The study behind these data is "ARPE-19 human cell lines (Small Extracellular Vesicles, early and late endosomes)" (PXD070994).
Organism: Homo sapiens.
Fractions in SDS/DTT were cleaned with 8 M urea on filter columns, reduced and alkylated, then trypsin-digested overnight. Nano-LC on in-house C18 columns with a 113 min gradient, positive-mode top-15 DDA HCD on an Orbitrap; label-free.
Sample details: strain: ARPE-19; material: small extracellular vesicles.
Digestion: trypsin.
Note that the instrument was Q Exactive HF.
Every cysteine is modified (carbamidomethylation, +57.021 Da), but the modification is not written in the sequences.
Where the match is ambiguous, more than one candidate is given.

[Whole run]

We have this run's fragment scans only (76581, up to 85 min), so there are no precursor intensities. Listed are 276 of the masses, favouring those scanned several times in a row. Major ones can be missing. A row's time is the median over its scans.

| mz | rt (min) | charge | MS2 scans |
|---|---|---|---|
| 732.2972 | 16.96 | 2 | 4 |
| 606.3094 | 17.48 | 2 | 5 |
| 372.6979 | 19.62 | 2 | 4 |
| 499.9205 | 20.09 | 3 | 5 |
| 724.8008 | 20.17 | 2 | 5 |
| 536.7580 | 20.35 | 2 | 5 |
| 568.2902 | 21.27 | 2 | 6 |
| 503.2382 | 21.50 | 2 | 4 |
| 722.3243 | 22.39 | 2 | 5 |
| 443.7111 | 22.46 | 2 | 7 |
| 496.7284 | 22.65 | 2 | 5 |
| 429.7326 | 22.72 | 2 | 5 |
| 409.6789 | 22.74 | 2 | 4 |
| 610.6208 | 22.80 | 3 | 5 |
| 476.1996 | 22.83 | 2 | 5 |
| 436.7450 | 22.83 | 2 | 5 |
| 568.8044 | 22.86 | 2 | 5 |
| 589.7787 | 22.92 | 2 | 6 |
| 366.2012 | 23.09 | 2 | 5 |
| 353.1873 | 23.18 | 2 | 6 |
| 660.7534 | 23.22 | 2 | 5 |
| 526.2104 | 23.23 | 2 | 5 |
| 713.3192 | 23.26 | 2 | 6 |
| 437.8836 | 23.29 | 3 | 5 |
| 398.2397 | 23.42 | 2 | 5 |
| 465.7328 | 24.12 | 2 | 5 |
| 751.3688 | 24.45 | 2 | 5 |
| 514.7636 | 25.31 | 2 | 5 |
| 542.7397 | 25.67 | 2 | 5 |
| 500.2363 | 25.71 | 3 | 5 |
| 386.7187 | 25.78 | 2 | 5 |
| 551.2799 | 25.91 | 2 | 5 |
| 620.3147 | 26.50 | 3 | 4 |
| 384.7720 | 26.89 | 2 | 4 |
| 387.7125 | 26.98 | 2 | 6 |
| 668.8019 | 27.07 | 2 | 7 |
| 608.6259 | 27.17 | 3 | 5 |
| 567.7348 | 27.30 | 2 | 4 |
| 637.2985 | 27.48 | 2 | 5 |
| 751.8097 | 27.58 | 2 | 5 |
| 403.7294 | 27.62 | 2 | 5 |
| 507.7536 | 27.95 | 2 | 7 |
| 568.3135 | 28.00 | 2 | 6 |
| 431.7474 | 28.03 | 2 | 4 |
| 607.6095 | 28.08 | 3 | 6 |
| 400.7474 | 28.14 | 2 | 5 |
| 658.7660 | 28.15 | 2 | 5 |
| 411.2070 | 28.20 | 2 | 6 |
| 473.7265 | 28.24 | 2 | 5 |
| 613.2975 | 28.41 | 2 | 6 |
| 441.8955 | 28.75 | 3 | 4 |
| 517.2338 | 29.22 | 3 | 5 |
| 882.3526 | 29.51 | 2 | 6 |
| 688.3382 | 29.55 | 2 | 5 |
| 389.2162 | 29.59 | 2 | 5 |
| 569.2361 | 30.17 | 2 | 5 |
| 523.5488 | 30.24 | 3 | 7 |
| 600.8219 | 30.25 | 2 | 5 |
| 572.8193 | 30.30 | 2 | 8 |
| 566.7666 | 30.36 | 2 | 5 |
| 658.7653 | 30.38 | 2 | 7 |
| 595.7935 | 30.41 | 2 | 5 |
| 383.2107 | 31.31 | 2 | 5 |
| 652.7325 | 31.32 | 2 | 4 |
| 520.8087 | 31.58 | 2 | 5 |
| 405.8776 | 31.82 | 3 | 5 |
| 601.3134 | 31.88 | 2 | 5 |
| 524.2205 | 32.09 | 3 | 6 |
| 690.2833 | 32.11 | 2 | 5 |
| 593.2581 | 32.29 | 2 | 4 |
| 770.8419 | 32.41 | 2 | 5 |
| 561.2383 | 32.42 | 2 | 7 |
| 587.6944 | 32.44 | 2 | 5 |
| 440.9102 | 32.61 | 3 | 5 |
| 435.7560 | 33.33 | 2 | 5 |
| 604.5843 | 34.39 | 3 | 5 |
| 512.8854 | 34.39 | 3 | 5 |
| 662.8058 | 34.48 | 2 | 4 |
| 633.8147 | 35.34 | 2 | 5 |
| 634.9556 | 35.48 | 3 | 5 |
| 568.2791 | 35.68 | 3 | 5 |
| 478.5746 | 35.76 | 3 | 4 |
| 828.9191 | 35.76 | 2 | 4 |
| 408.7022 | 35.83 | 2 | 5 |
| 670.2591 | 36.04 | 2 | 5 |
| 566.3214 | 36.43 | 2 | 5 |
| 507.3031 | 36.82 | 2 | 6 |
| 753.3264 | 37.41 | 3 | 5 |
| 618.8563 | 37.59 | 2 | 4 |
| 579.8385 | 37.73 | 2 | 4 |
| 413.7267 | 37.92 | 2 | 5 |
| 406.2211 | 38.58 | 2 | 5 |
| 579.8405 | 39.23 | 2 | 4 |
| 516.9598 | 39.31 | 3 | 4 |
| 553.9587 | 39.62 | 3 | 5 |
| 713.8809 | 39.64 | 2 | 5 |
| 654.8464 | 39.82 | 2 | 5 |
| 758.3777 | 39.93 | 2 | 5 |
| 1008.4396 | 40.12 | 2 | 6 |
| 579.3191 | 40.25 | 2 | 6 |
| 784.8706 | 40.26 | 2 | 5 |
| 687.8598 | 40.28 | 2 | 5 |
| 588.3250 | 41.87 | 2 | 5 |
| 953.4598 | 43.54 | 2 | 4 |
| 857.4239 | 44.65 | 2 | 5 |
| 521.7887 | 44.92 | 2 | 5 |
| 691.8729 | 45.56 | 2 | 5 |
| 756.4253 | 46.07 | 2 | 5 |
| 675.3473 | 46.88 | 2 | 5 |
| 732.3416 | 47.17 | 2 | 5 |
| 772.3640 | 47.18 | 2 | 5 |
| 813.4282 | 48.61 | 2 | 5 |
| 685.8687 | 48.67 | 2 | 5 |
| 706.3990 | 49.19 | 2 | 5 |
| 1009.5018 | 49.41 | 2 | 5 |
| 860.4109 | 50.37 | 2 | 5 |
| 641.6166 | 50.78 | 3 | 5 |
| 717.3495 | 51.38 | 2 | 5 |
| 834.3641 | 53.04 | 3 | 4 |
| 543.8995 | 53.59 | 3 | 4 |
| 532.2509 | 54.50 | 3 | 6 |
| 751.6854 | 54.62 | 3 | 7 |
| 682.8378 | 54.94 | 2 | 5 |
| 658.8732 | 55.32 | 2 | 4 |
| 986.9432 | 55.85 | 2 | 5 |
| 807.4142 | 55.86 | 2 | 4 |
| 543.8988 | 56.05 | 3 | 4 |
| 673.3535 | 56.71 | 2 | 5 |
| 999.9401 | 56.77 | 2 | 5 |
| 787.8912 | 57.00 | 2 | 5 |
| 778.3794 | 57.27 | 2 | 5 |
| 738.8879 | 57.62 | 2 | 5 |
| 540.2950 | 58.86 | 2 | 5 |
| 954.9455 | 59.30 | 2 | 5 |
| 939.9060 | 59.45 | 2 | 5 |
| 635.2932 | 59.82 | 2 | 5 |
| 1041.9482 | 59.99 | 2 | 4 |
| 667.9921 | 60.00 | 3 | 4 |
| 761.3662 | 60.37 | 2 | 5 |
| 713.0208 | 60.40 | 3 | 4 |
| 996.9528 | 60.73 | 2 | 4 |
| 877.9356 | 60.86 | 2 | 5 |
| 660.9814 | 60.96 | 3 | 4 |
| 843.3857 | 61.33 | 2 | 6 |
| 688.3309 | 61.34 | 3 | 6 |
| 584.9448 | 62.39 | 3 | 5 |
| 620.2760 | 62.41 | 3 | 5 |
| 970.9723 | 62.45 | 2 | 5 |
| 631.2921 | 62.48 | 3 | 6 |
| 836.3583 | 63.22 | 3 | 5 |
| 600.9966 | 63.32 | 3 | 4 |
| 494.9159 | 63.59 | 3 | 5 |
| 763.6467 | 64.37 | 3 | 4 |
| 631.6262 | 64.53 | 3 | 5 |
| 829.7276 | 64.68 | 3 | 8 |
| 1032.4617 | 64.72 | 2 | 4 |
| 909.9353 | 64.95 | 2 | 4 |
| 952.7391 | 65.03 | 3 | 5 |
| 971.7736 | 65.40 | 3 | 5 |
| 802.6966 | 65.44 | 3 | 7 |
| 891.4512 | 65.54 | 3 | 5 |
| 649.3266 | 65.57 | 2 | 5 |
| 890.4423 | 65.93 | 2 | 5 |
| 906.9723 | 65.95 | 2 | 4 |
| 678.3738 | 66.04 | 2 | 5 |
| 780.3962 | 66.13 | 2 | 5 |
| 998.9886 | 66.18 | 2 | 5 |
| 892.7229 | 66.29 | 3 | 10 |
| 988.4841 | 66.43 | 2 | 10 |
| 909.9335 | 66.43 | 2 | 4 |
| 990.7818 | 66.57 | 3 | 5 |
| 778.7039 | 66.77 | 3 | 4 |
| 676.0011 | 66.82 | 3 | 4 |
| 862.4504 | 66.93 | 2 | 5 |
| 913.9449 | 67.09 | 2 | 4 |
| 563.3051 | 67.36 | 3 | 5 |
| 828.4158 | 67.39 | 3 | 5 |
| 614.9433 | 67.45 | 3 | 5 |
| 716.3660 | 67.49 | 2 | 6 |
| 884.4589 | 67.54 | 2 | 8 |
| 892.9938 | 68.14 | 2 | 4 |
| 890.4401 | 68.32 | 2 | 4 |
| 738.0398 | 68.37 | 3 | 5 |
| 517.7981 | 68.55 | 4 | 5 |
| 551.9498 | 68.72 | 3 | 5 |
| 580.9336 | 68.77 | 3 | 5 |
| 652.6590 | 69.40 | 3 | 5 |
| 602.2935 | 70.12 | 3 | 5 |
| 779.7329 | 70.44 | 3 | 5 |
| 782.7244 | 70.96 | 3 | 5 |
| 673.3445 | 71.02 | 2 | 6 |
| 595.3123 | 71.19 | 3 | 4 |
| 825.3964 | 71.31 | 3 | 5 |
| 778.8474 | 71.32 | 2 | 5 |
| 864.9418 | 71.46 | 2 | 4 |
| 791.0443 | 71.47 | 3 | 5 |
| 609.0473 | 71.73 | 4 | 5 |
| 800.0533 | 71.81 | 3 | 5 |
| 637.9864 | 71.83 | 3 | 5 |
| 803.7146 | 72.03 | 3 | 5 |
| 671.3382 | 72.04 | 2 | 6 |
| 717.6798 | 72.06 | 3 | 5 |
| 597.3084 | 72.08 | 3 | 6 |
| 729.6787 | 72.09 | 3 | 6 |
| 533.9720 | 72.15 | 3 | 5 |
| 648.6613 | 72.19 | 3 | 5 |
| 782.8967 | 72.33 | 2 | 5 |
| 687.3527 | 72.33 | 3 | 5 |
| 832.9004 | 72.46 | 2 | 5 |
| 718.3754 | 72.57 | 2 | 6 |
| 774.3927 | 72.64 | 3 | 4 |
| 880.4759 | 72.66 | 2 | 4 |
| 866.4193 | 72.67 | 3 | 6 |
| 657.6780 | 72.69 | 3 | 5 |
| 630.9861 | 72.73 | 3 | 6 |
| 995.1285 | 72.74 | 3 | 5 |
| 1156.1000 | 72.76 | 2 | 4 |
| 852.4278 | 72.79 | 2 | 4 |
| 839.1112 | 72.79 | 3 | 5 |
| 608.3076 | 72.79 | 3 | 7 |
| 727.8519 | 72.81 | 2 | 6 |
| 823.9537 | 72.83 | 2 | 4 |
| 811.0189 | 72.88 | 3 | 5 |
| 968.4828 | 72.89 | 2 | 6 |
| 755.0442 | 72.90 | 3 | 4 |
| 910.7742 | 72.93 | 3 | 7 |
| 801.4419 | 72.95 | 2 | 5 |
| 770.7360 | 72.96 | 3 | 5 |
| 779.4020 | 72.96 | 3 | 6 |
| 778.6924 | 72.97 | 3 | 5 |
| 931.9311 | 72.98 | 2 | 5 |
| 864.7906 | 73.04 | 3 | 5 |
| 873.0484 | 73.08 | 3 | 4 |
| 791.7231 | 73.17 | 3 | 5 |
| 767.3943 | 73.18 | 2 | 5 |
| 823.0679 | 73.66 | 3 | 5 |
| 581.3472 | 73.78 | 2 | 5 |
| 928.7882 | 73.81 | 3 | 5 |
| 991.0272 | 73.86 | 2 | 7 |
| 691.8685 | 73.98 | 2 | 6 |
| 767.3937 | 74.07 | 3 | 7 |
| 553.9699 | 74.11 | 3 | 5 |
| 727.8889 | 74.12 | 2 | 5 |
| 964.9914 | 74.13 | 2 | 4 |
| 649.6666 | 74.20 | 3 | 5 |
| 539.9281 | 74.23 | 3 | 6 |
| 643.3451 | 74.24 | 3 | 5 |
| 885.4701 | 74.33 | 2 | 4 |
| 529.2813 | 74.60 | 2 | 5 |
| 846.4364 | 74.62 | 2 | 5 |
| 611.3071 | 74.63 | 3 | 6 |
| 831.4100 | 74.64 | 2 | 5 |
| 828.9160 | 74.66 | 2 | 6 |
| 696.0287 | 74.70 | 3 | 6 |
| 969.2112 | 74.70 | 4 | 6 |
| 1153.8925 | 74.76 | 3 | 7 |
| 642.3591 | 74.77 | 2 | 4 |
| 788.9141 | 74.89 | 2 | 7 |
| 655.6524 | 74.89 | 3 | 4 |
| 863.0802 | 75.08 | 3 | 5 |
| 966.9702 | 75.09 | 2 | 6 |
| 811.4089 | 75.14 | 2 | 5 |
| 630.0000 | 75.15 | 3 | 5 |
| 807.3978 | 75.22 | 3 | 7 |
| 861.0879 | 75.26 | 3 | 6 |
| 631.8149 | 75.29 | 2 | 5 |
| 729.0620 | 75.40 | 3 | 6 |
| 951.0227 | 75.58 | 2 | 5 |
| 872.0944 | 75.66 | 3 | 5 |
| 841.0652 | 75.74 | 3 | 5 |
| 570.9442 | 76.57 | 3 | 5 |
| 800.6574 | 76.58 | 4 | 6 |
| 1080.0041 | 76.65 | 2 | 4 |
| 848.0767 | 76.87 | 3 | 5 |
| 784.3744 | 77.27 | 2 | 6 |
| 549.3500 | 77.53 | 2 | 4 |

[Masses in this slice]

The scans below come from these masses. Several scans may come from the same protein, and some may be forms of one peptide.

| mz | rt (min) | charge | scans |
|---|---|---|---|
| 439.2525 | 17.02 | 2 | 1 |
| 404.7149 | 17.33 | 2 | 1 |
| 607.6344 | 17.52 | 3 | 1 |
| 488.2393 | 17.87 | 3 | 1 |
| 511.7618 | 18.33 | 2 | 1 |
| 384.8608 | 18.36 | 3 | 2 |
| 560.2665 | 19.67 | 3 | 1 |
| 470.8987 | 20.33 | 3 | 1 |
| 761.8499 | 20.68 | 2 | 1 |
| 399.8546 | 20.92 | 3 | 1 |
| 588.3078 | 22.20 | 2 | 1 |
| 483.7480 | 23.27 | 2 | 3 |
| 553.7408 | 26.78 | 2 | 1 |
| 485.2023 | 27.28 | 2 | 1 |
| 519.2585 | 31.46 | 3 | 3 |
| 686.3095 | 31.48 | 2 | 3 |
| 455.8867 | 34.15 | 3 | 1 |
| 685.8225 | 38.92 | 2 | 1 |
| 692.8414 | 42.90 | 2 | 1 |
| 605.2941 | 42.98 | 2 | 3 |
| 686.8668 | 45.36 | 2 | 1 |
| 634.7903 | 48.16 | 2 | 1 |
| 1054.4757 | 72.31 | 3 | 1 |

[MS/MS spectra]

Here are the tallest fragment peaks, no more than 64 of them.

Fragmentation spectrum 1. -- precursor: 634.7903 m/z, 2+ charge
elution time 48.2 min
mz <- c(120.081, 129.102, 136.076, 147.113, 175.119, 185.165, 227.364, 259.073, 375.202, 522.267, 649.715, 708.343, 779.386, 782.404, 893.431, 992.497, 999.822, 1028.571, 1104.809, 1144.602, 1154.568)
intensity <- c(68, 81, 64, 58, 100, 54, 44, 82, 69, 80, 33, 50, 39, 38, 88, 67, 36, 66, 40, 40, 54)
Peak labels: 175.119 -> y1+; 375.202 -> y3+; 522.267 -> y4+; 708.343 -> y5+; 779.386 -> y6+; 893.431 -> y7+; 992.497 -> y8+; 259.073 -> b2-H2O+; 120.081 -> immonium F
What it could be:
- EM(+15.99)VNAWFAER: near certain

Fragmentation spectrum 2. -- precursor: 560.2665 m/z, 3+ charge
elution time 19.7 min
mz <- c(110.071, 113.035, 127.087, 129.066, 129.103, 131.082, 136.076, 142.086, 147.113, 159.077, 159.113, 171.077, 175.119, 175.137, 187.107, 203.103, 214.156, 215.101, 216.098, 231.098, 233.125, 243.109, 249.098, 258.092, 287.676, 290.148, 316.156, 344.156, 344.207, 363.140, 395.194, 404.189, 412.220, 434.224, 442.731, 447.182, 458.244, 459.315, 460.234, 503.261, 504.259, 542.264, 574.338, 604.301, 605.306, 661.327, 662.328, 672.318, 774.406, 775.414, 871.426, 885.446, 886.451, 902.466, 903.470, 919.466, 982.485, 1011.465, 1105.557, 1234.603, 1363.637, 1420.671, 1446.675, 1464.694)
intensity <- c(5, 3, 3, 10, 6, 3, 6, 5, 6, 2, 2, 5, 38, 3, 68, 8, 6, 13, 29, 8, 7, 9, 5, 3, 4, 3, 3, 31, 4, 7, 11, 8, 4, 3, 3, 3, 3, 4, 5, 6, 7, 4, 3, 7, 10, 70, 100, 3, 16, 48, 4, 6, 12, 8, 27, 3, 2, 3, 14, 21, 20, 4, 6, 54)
Peak labels: 175.119 -> y1+; 459.315 -> y3+; 574.338 -> y4+; 287.676 -> y4++; 919.466 -> y7+; 460.234 -> y7++; 1105.557 -> y9+; 1234.603 -> y10+; 1363.637 -> y11+; 1464.694 -> y12+; 215.101 -> b2+; 316.156 -> b3+; 1446.675 -> y12-H2O+; 187.107 -> a2+
What it could be:
- DVTEESVTEDDKRR: near certain
Probable second peptide in the scan: TNQIGTVNDR [z=2] - 216.098 -> b2+; 290.148 -> y2+; 344.156 -> b3+; 404.189 -> y3+; 503.261 -> y4+; 604.301 -> y5+; 661.327 -> y6+; 774.406 -> y7+; 902.466 -> y8+

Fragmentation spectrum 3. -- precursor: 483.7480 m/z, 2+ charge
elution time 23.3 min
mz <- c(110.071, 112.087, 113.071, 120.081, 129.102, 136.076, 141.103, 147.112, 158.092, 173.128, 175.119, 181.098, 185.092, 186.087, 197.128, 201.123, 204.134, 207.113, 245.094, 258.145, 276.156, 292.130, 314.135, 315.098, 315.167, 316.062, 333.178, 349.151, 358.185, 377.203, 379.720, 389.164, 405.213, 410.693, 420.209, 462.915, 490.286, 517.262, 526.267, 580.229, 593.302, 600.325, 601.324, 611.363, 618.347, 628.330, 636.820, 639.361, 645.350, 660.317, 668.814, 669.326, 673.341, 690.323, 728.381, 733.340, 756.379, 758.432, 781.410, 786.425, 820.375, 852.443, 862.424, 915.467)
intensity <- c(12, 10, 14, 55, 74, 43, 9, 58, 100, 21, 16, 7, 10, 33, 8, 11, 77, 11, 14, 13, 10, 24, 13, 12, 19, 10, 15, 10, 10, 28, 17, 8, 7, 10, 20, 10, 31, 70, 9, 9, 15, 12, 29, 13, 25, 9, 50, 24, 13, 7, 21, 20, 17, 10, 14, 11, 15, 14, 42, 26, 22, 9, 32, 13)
Peak labels: 147.112 -> y1+; 276.156 -> y2+; 377.203 -> y3+; 490.286 -> y4+; 618.347 -> y5+; 781.410 -> y6+; 852.443 -> y7+; 186.087 -> b2+; 349.151 -> b3+; 820.375 -> b7+; 129.102 -> y1-H2O+; 258.145 -> y2-H2O+; 601.324 -> y5-NH3+; 158.092 -> a2+; 405.213 -> internal-YQL; 136.076 -> immonium Y
What it could be:
- NAYQLTEK: near certain
Probable second peptide in the scan: ISNRPAFM(+15.99)PSEGK [z=3] - 201.123 -> b2+; 204.134 -> y2+; 315.167 -> b3+; 333.178 -> y3+; 420.209 -> y4+; 517.262 -> y5+; 639.361 -> b6+; 786.425 -> b7+

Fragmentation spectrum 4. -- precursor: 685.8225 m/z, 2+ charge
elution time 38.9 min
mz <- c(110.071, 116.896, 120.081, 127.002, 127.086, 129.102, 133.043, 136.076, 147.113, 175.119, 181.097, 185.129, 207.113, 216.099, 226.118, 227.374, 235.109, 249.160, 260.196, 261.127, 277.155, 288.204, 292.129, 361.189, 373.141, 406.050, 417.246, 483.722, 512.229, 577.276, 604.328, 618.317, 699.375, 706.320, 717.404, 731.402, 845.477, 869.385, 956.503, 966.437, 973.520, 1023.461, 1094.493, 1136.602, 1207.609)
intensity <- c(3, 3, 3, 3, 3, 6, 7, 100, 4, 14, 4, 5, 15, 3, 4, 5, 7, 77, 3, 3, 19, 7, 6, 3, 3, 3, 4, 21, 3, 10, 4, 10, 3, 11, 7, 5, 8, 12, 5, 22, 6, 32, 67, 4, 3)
Peak labels: 175.119 -> y1+; 288.204 -> y2+; 417.246 -> y3+; 577.276 -> y4+; 706.320 -> y5+; 869.385 -> y6+; 966.437 -> y7+; 483.722 -> y7++; 1023.461 -> y8+; 512.229 -> y8++; 1094.493 -> y9+; 277.155 -> b2+; 249.160 -> a2+; 185.129 -> internal-IA; 226.118 -> internal-AGP; 133.043 -> immonium C(cam); 136.076 -> immonium Y
What it could be:
- YIAGPYECEIR: near certain

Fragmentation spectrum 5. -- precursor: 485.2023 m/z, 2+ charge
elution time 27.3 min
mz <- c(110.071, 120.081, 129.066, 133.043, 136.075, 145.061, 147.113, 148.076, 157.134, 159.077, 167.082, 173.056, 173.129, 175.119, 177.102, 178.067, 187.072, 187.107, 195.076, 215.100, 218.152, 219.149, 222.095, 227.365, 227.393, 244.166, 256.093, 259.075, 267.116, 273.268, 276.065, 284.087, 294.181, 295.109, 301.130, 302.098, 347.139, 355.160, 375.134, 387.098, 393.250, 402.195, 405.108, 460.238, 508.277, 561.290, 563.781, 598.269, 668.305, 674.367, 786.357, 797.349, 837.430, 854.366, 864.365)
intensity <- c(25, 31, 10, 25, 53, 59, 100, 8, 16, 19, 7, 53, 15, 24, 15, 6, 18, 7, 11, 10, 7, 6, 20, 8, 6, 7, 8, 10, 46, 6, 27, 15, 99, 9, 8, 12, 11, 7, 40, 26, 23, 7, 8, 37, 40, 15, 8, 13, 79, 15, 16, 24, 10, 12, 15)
Peak labels: 147.113 -> y1+; 294.181 -> y2+; 393.250 -> y3+; 508.277 -> y4+; 668.305 -> y5+; 797.349 -> y6+; 854.366 -> y7+; 173.056 -> b2+; 302.098 -> b3+; 284.087 -> b3-H2O+; 145.061 -> a2+; 159.077 -> internal-GE-CO; 187.072 -> internal-GE; 187.107 -> internal-DV-CO; 215.100 -> internal-DV; 276.065 -> internal-CD; 375.134 -> internal-CDV; 387.098 -> internal-ECD-H2O; 405.108 -> internal-ECD; 120.081 -> immonium F; 133.043 -> immonium C(cam)
What it could be:
- DGECDVFK: near certain

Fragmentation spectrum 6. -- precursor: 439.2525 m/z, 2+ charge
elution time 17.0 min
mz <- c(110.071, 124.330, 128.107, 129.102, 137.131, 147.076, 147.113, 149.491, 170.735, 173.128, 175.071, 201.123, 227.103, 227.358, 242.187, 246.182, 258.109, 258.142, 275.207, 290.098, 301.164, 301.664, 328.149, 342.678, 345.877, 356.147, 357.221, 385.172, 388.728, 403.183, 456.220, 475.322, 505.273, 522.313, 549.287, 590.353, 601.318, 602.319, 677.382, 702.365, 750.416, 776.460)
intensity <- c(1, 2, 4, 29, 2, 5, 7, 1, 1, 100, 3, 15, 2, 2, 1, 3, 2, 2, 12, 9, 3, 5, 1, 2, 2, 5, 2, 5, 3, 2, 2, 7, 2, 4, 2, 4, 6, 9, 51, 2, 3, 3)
Peak labels: 147.113 -> y1+; 275.207 -> y2+; 475.322 -> y4+; 590.353 -> y5+; 677.382 -> y6+; 776.460 -> y7+; 388.728 -> y7++; 201.123 -> b2+; 403.183 -> b4+; 129.102 -> y1-H2O+; 385.172 -> b4-H2O+; 173.128 -> a2+; 242.187 -> internal-IK; 290.098 -> internal-SDS
What it could be:
- TVSDSIKK: very likely

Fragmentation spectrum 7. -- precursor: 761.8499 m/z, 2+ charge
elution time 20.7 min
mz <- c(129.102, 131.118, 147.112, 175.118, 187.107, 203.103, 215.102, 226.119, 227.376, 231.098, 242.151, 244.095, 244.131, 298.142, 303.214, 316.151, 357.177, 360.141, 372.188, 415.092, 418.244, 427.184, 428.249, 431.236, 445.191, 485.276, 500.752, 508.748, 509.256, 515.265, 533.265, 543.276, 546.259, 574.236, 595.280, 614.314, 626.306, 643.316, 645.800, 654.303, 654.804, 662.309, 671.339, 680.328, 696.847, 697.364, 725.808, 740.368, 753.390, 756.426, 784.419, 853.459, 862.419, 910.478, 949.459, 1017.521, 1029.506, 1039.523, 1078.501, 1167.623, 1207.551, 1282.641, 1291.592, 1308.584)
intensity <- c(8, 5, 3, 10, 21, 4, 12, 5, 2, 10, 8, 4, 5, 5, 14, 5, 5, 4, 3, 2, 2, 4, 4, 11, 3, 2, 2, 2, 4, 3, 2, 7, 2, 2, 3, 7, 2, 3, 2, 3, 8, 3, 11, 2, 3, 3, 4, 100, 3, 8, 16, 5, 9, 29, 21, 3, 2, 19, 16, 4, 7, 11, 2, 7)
Compared with scan 2, this peptide measures about 156.09 Da lighter. Recurring here: that scan's b2+, b3+ and y1+. Shifted by that mass: scan 2's y3+ to 303.214 (y2+ here), y4+ to 418.244 (y3+ here), y9+ to 949.459 (y8+ here), y10+ to 1078.501 (y9+ here), y11+ to 1207.551 (y10+ here).
Peak labels: 175.118 -> y1+; 303.214 -> y2+; 418.244 -> y3+; 533.265 -> y4+; 662.309 -> y5+; 862.419 -> y7+; 949.459 -> y8+; 1078.501 -> y9+; 1207.551 -> y10+; 1308.584 -> y11+; 654.804 -> y11++; 215.102 -> b2+; 316.151 -> b3+; 445.191 -> b4+; 574.236 -> b5+; 515.265 -> y4-H2O+; 595.280 -> y10-H2O++; 645.800 -> y11-H2O++; 298.142 -> b3-H2O+; 427.184 -> b4-H2O+; 187.107 -> a2+; 360.141 -> internal-TEE
What it could be:
- DVTEESVTEDDKR: near certain

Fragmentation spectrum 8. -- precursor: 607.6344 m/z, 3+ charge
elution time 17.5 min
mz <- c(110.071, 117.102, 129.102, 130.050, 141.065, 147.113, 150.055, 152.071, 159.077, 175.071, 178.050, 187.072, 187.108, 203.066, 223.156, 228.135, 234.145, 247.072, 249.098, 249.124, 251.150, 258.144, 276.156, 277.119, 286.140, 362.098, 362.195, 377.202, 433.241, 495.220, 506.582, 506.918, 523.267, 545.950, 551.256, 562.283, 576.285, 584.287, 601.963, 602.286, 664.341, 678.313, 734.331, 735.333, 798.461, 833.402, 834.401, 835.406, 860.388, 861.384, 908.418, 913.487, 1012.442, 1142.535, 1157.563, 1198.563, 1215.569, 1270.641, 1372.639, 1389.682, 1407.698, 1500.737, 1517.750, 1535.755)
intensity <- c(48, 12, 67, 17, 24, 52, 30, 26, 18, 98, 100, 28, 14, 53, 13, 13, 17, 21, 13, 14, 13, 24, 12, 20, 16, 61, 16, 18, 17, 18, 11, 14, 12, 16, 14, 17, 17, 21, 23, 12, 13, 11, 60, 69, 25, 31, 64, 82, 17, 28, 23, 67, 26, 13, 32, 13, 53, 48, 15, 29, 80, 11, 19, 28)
Peak labels: 147.113 -> y1+; 276.156 -> y2+; 377.202 -> y3+; 798.461 -> y6+; 913.487 -> y7+; 1157.563 -> y9+; 1270.641 -> y10+; 1407.698 -> y11+; 1535.755 -> y12+; 187.072 -> b2+; 286.140 -> b3+; 551.256 -> b5+; 664.341 -> b6+; 908.418 -> b8+; 129.102 -> y1-H2O+; 1389.682 -> y11-H2O+; 1517.750 -> y12-H2O+; 159.077 -> a2+; 258.144 -> a3+; 601.963 -> prec-NH3+++; 495.220 -> internal-HLED; 110.071 -> immonium H
What it could be:
- ADVQHLEDDRHKTEK: near certain

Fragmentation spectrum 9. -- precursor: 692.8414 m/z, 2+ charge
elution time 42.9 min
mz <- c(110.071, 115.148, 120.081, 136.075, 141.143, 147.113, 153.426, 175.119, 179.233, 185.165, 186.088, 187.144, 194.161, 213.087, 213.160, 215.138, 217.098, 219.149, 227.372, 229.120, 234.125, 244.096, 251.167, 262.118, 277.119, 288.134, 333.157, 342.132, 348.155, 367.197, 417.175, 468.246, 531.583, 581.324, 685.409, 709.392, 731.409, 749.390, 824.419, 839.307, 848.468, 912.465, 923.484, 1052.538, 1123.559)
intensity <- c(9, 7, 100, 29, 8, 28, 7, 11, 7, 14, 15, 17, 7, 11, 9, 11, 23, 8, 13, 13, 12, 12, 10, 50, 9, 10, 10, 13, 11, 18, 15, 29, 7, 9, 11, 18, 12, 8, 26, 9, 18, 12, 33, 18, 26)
Peak labels: 147.113 -> y1+; 367.197 -> y3+; 468.246 -> y4+; 581.324 -> y5+; 709.392 -> y6+; 824.419 -> y7+; 923.484 -> y8+; 1052.538 -> y9+; 1123.559 -> y10+; 262.118 -> b2+; 333.157 -> b3+; 234.125 -> a2+; 186.088 -> internal-NA; 187.144 -> internal-IT-CO; 215.138 -> internal-IT; 229.120 -> internal-EV; 120.081 -> immonium F; 136.075 -> immonium Y
What it could be:
- FNAEVDQITGYK: near certain

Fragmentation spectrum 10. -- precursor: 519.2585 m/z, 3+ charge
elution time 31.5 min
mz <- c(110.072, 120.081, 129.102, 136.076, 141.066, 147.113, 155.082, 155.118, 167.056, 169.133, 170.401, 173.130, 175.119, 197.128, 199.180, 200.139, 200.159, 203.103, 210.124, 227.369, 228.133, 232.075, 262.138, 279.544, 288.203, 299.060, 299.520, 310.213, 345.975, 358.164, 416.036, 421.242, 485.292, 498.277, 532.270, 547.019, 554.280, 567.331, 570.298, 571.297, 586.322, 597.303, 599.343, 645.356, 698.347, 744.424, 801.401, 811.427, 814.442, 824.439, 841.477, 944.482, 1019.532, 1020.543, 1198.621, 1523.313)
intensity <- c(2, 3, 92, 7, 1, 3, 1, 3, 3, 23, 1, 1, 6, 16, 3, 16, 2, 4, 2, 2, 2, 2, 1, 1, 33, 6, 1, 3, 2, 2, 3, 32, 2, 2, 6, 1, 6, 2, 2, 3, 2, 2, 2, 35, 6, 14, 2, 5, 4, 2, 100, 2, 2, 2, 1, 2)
Peak labels: none made
What it could be: unknown

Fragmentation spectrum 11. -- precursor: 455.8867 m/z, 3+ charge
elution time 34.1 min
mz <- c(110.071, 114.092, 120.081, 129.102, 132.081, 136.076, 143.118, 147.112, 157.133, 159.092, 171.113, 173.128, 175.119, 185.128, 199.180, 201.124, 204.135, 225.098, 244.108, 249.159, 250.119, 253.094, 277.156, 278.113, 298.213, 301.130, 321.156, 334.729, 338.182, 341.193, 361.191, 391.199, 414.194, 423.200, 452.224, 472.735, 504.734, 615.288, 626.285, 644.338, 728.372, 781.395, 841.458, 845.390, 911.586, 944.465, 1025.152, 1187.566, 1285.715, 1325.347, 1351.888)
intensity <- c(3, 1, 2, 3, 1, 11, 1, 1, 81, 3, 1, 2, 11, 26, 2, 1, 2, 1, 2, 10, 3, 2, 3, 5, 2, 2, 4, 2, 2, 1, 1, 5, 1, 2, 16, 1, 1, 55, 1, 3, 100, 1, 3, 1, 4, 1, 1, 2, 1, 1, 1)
Peak labels: 175.119 -> y1+; 845.390 -> y7+; 423.200 -> y7++; 504.734 -> y8++; 626.285 -> y10++; 171.113 -> b2+; 644.338 -> y6-CH4SO+; 781.395 -> y7-CH4SO+; 391.199 -> y7-CH4SO++; 414.194 -> y7-H2O++; 944.465 -> y8-CH4SO+; 472.735 -> y8-CH4SO++; 1187.566 -> y10-CH4SO+; 143.118 -> a2+; 110.071 -> immonium H; 136.076 -> immonium Y; 159.092 -> immonium W
What it could be:
- LGWYHSM(+15.99)EAVR selected as M+1: likely

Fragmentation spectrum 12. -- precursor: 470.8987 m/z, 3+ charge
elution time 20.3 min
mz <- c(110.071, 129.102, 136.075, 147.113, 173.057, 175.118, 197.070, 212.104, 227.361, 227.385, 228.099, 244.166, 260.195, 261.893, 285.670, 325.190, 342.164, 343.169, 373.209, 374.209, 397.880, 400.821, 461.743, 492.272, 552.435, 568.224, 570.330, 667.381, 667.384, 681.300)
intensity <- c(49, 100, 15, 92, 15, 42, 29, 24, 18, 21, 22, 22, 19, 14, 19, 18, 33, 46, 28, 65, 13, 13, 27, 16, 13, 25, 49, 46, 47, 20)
Peak labels: none made
What it could be: unidentified

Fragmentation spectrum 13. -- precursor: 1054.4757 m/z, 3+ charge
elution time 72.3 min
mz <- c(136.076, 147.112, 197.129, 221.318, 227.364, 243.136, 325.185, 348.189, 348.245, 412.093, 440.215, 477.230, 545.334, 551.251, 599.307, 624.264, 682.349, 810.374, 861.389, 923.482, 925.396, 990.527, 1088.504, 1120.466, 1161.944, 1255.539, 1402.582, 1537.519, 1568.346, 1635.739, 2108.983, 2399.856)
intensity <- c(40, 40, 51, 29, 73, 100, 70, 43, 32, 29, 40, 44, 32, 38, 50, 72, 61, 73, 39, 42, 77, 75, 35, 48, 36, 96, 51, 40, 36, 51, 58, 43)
Peak labels: 147.112 -> y1+; 348.189 -> y3+; 477.230 -> y4+; 624.264 -> y5+; 810.374 -> y7+; 925.396 -> y8+; 1255.539 -> y11+; 1402.582 -> y12+; 243.136 -> b2+; 599.307 -> b5+; 923.482 -> b8+; 197.129 -> internal-PV; 325.185 -> internal-PVQ; 440.215 -> internal-ENPV; 136.076 -> immonium Y
What it could be:
- ELLENPVQPINDM(+15.99)SYFGCLDSVM(+15.99)ENSK: very likely

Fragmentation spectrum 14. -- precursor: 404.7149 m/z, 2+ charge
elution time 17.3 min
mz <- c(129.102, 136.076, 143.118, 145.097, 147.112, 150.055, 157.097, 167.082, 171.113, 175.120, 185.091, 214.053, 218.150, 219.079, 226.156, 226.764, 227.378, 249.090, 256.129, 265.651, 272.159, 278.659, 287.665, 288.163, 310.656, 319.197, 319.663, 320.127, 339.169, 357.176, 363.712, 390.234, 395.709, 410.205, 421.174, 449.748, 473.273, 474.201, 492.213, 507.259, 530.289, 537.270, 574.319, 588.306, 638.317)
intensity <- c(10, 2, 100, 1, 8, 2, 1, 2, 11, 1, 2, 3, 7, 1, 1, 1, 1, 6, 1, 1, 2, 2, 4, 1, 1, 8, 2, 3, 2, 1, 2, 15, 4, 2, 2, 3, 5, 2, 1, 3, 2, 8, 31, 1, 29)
Peak labels: 147.112 -> y1+; 218.150 -> y2+; 319.197 -> y3+; 390.234 -> y4+; 537.270 -> y5+; 638.317 -> y6+; 319.663 -> y6++; 171.113 -> b2+; 272.159 -> b3+; 129.102 -> y1-H2O+; 473.273 -> y5-CH4SO+; 574.319 -> y6-CH4SO+; 287.665 -> y6-CH4SO++; 310.656 -> y6-H2O++; 143.118 -> a2+; 395.709 -> prec-H2O++; 219.079 -> internal-M(+15.99)A; 249.090 -> internal-TM(+15.99); 320.127 -> internal-TM(+15.99)A; 421.174 -> internal-TM(+15.99)AT
What it could be:
- GITM(+15.99)ATAK: near certain

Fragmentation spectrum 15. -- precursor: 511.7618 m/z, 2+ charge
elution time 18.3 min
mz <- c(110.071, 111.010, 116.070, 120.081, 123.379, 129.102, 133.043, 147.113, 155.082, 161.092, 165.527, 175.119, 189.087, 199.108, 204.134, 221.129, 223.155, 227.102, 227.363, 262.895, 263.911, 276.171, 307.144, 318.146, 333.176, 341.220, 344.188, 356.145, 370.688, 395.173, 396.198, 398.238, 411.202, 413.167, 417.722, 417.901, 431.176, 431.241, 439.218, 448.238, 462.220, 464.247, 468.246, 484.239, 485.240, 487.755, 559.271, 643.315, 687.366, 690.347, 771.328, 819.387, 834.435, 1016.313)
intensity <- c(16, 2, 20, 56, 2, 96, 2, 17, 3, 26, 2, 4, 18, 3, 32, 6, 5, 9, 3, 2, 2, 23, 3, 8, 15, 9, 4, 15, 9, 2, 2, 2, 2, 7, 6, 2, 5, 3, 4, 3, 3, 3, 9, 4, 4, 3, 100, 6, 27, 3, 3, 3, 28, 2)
Peak labels: 147.113 -> y1+; 204.134 -> y2+; 333.176 -> y3+; 462.220 -> y4+; 559.271 -> y5+; 687.366 -> y6+; 344.188 -> y6++; 834.435 -> y7+; 417.722 -> y7++; 468.246 -> y8++; 189.087 -> b2+; 464.247 -> b4+; 690.347 -> b6+; 819.387 -> b7+; 129.102 -> y1-H2O+; 318.146 -> b3-H2O+; 161.092 -> a2+; 199.108 -> internal-PE-CO; 227.102 -> internal-PE; 276.171 -> internal-FK; 356.145 -> internal-PEE; 413.167 -> internal-PEEG; 484.239 -> internal-KPEE; 120.081 -> immonium F
What it could be:
- STFKPEEGK: near certain

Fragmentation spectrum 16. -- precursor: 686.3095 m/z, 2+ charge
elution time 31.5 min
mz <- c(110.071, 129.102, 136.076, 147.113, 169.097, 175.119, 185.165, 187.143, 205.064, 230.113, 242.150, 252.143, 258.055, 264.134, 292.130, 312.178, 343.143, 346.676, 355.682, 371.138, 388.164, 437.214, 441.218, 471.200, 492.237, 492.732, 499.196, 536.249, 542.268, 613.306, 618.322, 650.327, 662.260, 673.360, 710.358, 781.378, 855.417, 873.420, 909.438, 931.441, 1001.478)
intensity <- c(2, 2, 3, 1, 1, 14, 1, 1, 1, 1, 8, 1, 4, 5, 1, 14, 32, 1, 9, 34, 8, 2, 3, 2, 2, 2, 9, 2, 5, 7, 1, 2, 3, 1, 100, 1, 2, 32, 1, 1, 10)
Peak labels: 175.119 -> y1+; 312.178 -> y2+; 441.218 -> y3+; 542.268 -> y4+; 613.306 -> y5+; 710.358 -> y6+; 355.682 -> y6++; 873.420 -> y7+; 437.214 -> y7++; 1001.478 -> y8+; 258.055 -> b2+; 371.138 -> b3+; 499.196 -> b4+; 662.260 -> b5+; 346.676 -> y6-H2O++; 855.417 -> y7-H2O+; 492.237 -> y8-H2O++; 492.732 -> y8-NH3++; 343.143 -> a3+; 471.200 -> a4+; 169.097 -> internal-PA; 242.150 -> internal-IQ; 264.134 -> internal-QY-CO; 292.130 -> internal-QY; 536.249 -> internal-PATEH; 110.071 -> immonium H; 136.076 -> immonium Y
What it could be:
- CN(-17.03)IQYPATEHR: toss-up
- CNIQ(-17.03)YPATEHR: long shot

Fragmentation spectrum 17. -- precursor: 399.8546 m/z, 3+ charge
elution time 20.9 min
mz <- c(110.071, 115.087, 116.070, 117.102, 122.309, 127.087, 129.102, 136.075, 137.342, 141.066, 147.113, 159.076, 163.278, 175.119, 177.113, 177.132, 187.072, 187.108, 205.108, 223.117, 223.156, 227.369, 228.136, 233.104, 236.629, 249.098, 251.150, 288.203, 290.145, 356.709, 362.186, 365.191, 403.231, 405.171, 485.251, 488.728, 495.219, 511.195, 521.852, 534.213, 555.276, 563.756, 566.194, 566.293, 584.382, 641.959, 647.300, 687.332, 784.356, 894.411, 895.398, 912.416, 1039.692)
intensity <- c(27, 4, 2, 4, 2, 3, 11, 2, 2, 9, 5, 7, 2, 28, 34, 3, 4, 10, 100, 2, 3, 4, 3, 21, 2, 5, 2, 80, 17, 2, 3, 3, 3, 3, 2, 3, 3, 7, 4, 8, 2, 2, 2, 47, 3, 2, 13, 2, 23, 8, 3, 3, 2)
Against scan 8, the neutral mass is about 623.34 Da lighter. Recurring here: scan 8's b2+. Moved by the same mass: that scan's y6+ to 175.119 (y1+ here), y7+ to 290.145 (y2+ here), y9+ to 534.213 (y4+ here), y10+ to 647.300 (y5+ here), y11+ to 784.356 (y6+ here).
Peak labels: 175.119 -> y1+; 290.145 -> y2+; 405.171 -> y3+; 534.213 -> y4+; 647.300 -> y5+; 784.356 -> y6+; 912.416 -> y7+; 563.756 -> y9++; 187.072 -> b2+; 894.411 -> y7-H2O+; 895.398 -> y7-NH3+; 159.076 -> a2+; 365.191 -> internal-VQH; 495.219 -> internal-HLED; 110.071 -> immonium H
What it could be:
- ADVQHLEDDR: near certain

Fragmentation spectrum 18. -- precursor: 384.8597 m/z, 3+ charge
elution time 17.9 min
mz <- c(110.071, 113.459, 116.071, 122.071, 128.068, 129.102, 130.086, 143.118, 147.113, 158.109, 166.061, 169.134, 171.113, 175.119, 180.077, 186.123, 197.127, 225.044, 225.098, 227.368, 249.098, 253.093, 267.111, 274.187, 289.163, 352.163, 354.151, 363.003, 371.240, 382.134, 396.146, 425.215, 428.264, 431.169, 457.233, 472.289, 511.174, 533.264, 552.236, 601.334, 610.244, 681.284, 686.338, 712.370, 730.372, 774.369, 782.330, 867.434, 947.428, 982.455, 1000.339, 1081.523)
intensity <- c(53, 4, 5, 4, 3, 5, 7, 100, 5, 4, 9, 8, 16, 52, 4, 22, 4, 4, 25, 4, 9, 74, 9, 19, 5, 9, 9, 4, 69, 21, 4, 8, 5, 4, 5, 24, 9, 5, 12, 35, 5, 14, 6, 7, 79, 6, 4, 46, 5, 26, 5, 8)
Peak labels: 175.119 -> y1+; 274.187 -> y2+; 371.240 -> y3+; 186.123 -> y3++; 472.289 -> y4+; 601.334 -> y5+; 730.372 -> y6+; 867.434 -> y7+; 982.455 -> y8+; 1081.523 -> y9+; 171.113 -> b2+; 552.236 -> b5+; 681.284 -> b6+; 782.330 -> b7+; 712.370 -> y6-H2O+; 425.215 -> y7-H2O++; 143.118 -> a2+; 169.134 -> internal-PV-CO; 197.127 -> internal-PV; 225.098 -> internal-DH-CO; 249.098 -> internal-HE-H2O; 253.093 -> internal-DH; 267.111 -> internal-HE; 352.163 -> internal-VDH; 382.134 -> internal-DHE; 511.174 -> internal-DHEE; 110.071 -> immonium H
What it could be:
- AVDHEETPVR: near certain

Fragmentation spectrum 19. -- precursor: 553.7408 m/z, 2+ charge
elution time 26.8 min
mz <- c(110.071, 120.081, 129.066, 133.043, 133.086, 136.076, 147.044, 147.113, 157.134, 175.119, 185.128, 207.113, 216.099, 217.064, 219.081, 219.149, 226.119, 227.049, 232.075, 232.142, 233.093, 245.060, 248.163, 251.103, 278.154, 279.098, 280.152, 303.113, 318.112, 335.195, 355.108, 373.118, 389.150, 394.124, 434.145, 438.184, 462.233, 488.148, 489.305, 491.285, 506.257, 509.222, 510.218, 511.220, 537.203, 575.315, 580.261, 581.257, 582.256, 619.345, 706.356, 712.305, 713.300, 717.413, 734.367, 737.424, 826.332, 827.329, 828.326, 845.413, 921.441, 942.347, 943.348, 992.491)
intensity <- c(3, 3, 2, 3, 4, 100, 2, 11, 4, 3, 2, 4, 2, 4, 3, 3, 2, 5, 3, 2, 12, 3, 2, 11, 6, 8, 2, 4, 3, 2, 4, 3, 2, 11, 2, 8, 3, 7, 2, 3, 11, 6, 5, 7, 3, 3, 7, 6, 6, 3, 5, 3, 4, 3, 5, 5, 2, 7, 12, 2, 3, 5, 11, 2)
Peak labels: 147.113 -> y1+; 248.163 -> y2+; 335.195 -> y3+; 506.257 -> y5+; 619.345 -> y6+; 734.367 -> y7+; 845.413 -> y8+; 373.118 -> b3+; 488.148 -> b4+; 355.108 -> b3-H2O+; 942.347 -> b9-H2O+; 943.348 -> b9-NH3+; 133.043 -> a1+
What it could be:
- CTQ(-17.03)DLGNSTK: long shot

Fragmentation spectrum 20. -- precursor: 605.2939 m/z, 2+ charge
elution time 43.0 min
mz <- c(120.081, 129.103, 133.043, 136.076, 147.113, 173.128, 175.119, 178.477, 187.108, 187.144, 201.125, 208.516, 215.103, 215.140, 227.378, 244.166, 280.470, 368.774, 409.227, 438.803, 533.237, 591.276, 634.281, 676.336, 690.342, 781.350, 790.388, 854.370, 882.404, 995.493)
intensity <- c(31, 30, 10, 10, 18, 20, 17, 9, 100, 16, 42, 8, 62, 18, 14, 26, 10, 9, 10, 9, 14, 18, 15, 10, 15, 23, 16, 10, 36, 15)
Peak labels: 147.113 -> y1+; 244.166 -> y2+; 533.237 -> y4+; 634.281 -> y5+; 781.350 -> y6+; 882.404 -> y7+; 995.493 -> y8+; 215.103 -> b2+; 129.103 -> y1-H2O+; 187.108 -> a2+; 187.144 -> internal-LT-CO; 215.140 -> internal-LT; 120.081 -> immonium F; 133.043 -> immonium C(cam)
What it could be:
- DVLTFTCEPK: near certain

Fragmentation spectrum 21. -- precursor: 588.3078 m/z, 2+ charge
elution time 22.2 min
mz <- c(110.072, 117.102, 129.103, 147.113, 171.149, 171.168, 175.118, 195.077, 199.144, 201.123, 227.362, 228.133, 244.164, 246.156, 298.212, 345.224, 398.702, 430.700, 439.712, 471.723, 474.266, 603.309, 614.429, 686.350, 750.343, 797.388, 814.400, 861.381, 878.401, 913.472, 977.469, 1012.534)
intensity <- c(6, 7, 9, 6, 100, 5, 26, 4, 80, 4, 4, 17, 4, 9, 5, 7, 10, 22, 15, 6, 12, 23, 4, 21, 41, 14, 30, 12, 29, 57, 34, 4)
Peak labels: 175.118 -> y1+; 246.156 -> y2+; 345.224 -> y3+; 474.266 -> y4+; 603.309 -> y5+; 750.343 -> y6+; 878.401 -> y7+; 977.469 -> y8+; 199.144 -> b2+; 298.212 -> b3+; 686.350 -> y6-CH4SO+; 814.400 -> y7-CH4SO+; 861.381 -> y7-NH3+; 430.700 -> y7-H2O++; 913.472 -> y8-CH4SO+; 1012.534 -> y9-CH4SO+; 171.149 -> a2+; 228.133 -> internal-VQ
What it could be:
- VVVQM(+15.99)EEVAR: near certain

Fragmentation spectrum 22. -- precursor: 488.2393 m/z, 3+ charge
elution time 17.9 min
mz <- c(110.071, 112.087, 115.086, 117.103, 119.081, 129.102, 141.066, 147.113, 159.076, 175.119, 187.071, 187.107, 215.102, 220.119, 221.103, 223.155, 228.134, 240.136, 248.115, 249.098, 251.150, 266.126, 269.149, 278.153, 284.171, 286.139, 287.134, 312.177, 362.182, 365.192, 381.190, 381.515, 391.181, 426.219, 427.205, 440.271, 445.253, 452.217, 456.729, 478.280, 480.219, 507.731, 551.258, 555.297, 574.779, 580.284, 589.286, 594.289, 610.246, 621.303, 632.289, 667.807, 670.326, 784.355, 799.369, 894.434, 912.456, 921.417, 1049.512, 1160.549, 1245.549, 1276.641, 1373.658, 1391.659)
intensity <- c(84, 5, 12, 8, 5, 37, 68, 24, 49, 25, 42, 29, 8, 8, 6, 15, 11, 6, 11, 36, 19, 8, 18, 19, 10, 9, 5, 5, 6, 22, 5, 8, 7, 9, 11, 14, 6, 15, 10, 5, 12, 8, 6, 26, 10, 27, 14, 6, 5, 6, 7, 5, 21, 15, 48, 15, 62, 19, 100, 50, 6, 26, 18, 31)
Compared with scan 17, this peptide measures about 265.15 Da heavier. The peaks in common include scan 17's b2+. Moved by the same mass: that scan's y1+ to 440.271 (y3+ here), y2+ to 555.297 (y4+ here), y3+ to 670.326 (y5+ here), y4+ to 799.369 (y6+ here), y5+ to 912.456 (y7+ here).
Peak labels: 147.113 -> y1+; 284.171 -> y2+; 440.271 -> y3+; 555.297 -> y4+; 278.153 -> y4++; 670.326 -> y5+; 799.369 -> y6+; 912.456 -> y7+; 456.729 -> y7++; 1049.512 -> y8+; 589.286 -> y9++; 1276.641 -> y10+; 426.219 -> y10+++; 1391.659 -> y11+; 187.071 -> b2+; 286.139 -> b3+; 551.258 -> b5+; 129.102 -> y1-H2O+; 269.149 -> y4-H2O++; 391.181 -> y6-H2O++; 894.434 -> y7-H2O+; 1160.549 -> y9-NH3+; 580.284 -> y9-H2O++; 1373.658 -> y11-H2O+; 159.076 -> a2+; 187.107 -> internal-DV-CO; 215.102 -> internal-DV; 223.155 -> internal-HL-CO; 228.134 -> internal-VQ; 251.150 -> internal-HL; 266.126 -> internal-QH; 365.192 -> internal-VQH; 478.280 -> internal-VQHL; 480.219 -> internal-DVQH; 110.071 -> immonium H; 112.087 -> immonium R-NH3
What it could be:
- ADVQHLEDDRHK: near certain

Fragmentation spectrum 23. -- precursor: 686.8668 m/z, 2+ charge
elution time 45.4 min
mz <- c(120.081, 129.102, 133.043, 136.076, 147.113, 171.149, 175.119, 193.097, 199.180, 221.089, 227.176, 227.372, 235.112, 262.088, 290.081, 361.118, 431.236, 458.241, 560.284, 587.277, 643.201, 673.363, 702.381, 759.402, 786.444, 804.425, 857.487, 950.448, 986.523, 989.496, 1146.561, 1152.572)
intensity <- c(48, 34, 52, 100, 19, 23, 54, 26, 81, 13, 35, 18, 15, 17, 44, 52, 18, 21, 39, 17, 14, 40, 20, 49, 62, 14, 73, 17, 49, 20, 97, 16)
Peak labels: 175.119 -> y1+; 431.236 -> y4+; 560.284 -> y5+; 673.363 -> y6+; 786.444 -> y7+; 857.487 -> y8+; 986.523 -> y9+; 1146.561 -> y10+; 227.176 -> b2+; 587.277 -> b5+; 199.180 -> a2+; 262.088 -> internal-CE-CO; 290.081 -> internal-CE; 361.118 -> internal-CEA; 133.043 -> immonium C(cam)
What it could be:
- LICEALIEQGAR: near certain

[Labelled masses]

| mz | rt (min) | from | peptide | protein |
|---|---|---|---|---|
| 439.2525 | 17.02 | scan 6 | TVSDSIKK | TLN1 |
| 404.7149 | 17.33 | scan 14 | GITM(+15.99)ATAK | TLN1 (or a close relative) |
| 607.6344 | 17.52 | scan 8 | ADVQHLEDDRHKTEK | CEP55 |
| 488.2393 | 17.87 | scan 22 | ADVQHLEDDRHK | CEP55 |
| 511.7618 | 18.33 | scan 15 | STFKPEEGK | DCBLD2 |
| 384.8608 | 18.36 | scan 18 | AVDHEETPVR | DCBLD2 |
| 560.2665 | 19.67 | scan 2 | DVTEESVTEDDKRR | OCC1 |
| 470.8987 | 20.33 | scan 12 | not assigned | - |
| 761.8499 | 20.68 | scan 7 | DVTEESVTEDDKR | OCC1 |
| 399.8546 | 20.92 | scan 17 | ADVQHLEDDR | CEP55 |
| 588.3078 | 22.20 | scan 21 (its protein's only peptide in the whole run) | VVVQM(+15.99)EEVAR | MMP15 (rests on one peptide) |
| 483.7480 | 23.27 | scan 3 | NAYQLTEK | CEP55 |
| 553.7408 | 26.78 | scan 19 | CTQ(-17.03)DLGNSTK (only a guess) | TLN1, if the peptide is right |
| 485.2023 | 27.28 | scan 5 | DGECDVFK | DCBLD2 |
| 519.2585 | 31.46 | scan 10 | not assigned | - |
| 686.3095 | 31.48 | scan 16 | CN(-17.03)IQYPATEHR (uncertain) | CEP55, if the peptide is right |
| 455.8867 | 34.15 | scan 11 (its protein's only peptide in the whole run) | LGWYHSM(+15.99)EAVR selected as M+1 (uncertain) | MMP15, if the peptide is right (rests on one peptide) |
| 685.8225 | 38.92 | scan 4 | YIAGPYECEIR | PSG4 (or a close relative) |
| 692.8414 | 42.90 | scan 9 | FNAEVDQITGYK | PDE5A |
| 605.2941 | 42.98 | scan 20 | DVLTFTCEPK | PSG4 |
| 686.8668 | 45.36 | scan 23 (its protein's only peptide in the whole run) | LICEALIEQGAR | ANKRD50 (rests on one peptide) |
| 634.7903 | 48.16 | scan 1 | EM(+15.99)VNAWFAER | PDE5A |
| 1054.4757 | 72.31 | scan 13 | ELLENPVQPINDM(+15.99)SYFGCLDSVM(+15.99)ENSK | TLN1 |

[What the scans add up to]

- Scans 1 and 9: 2 peptides of cGMP-specific 3',5'-cyclic phosphodiesterase (PDE5A, O76074). These scans cover residues 52-61 and 251-262 of its 875 residues.
- Scans 2 and 7: 2 peptides of Overexpressed in colon carcinoma 1 protein (OCC1, Q8TAD7). These scans cover residues 23-36 of its 63 residues.
- Scans 3, 8, 17 and 22: 4 peptides of Centrosomal protein of 55 kDa (CEP55, Q53EZ4). These scans cover residues 73-80 and 289-303 of its 464 residues. Scan 16 may belong here too.
- Scans 4 and 20: 2 peptides of Pregnancy-specific beta-1-glycoprotein 4 (PSG4, Q00888). These scans cover residues 210-220 and 256-265 of its 419 residues. 1 of the peptides could also come from a close relative.
- Scans 5, 15 and 18: 3 peptides of Discoidin, CUB and LCCL domain-containing protein 2 (DCBLD2, Q96PD2). These scans cover residues 587-596, 637-645 and 765-772 of its 775 residues.
- Scans 6, 13 and 14: 3 peptides of Talin-1 (TLN1, Q9Y490). These scans cover residues 1375-1401, 1639-1646 and 2181-2188 of its 2541 residues. 1 of the peptides could also come from a close relative. Scan 19 may belong here too.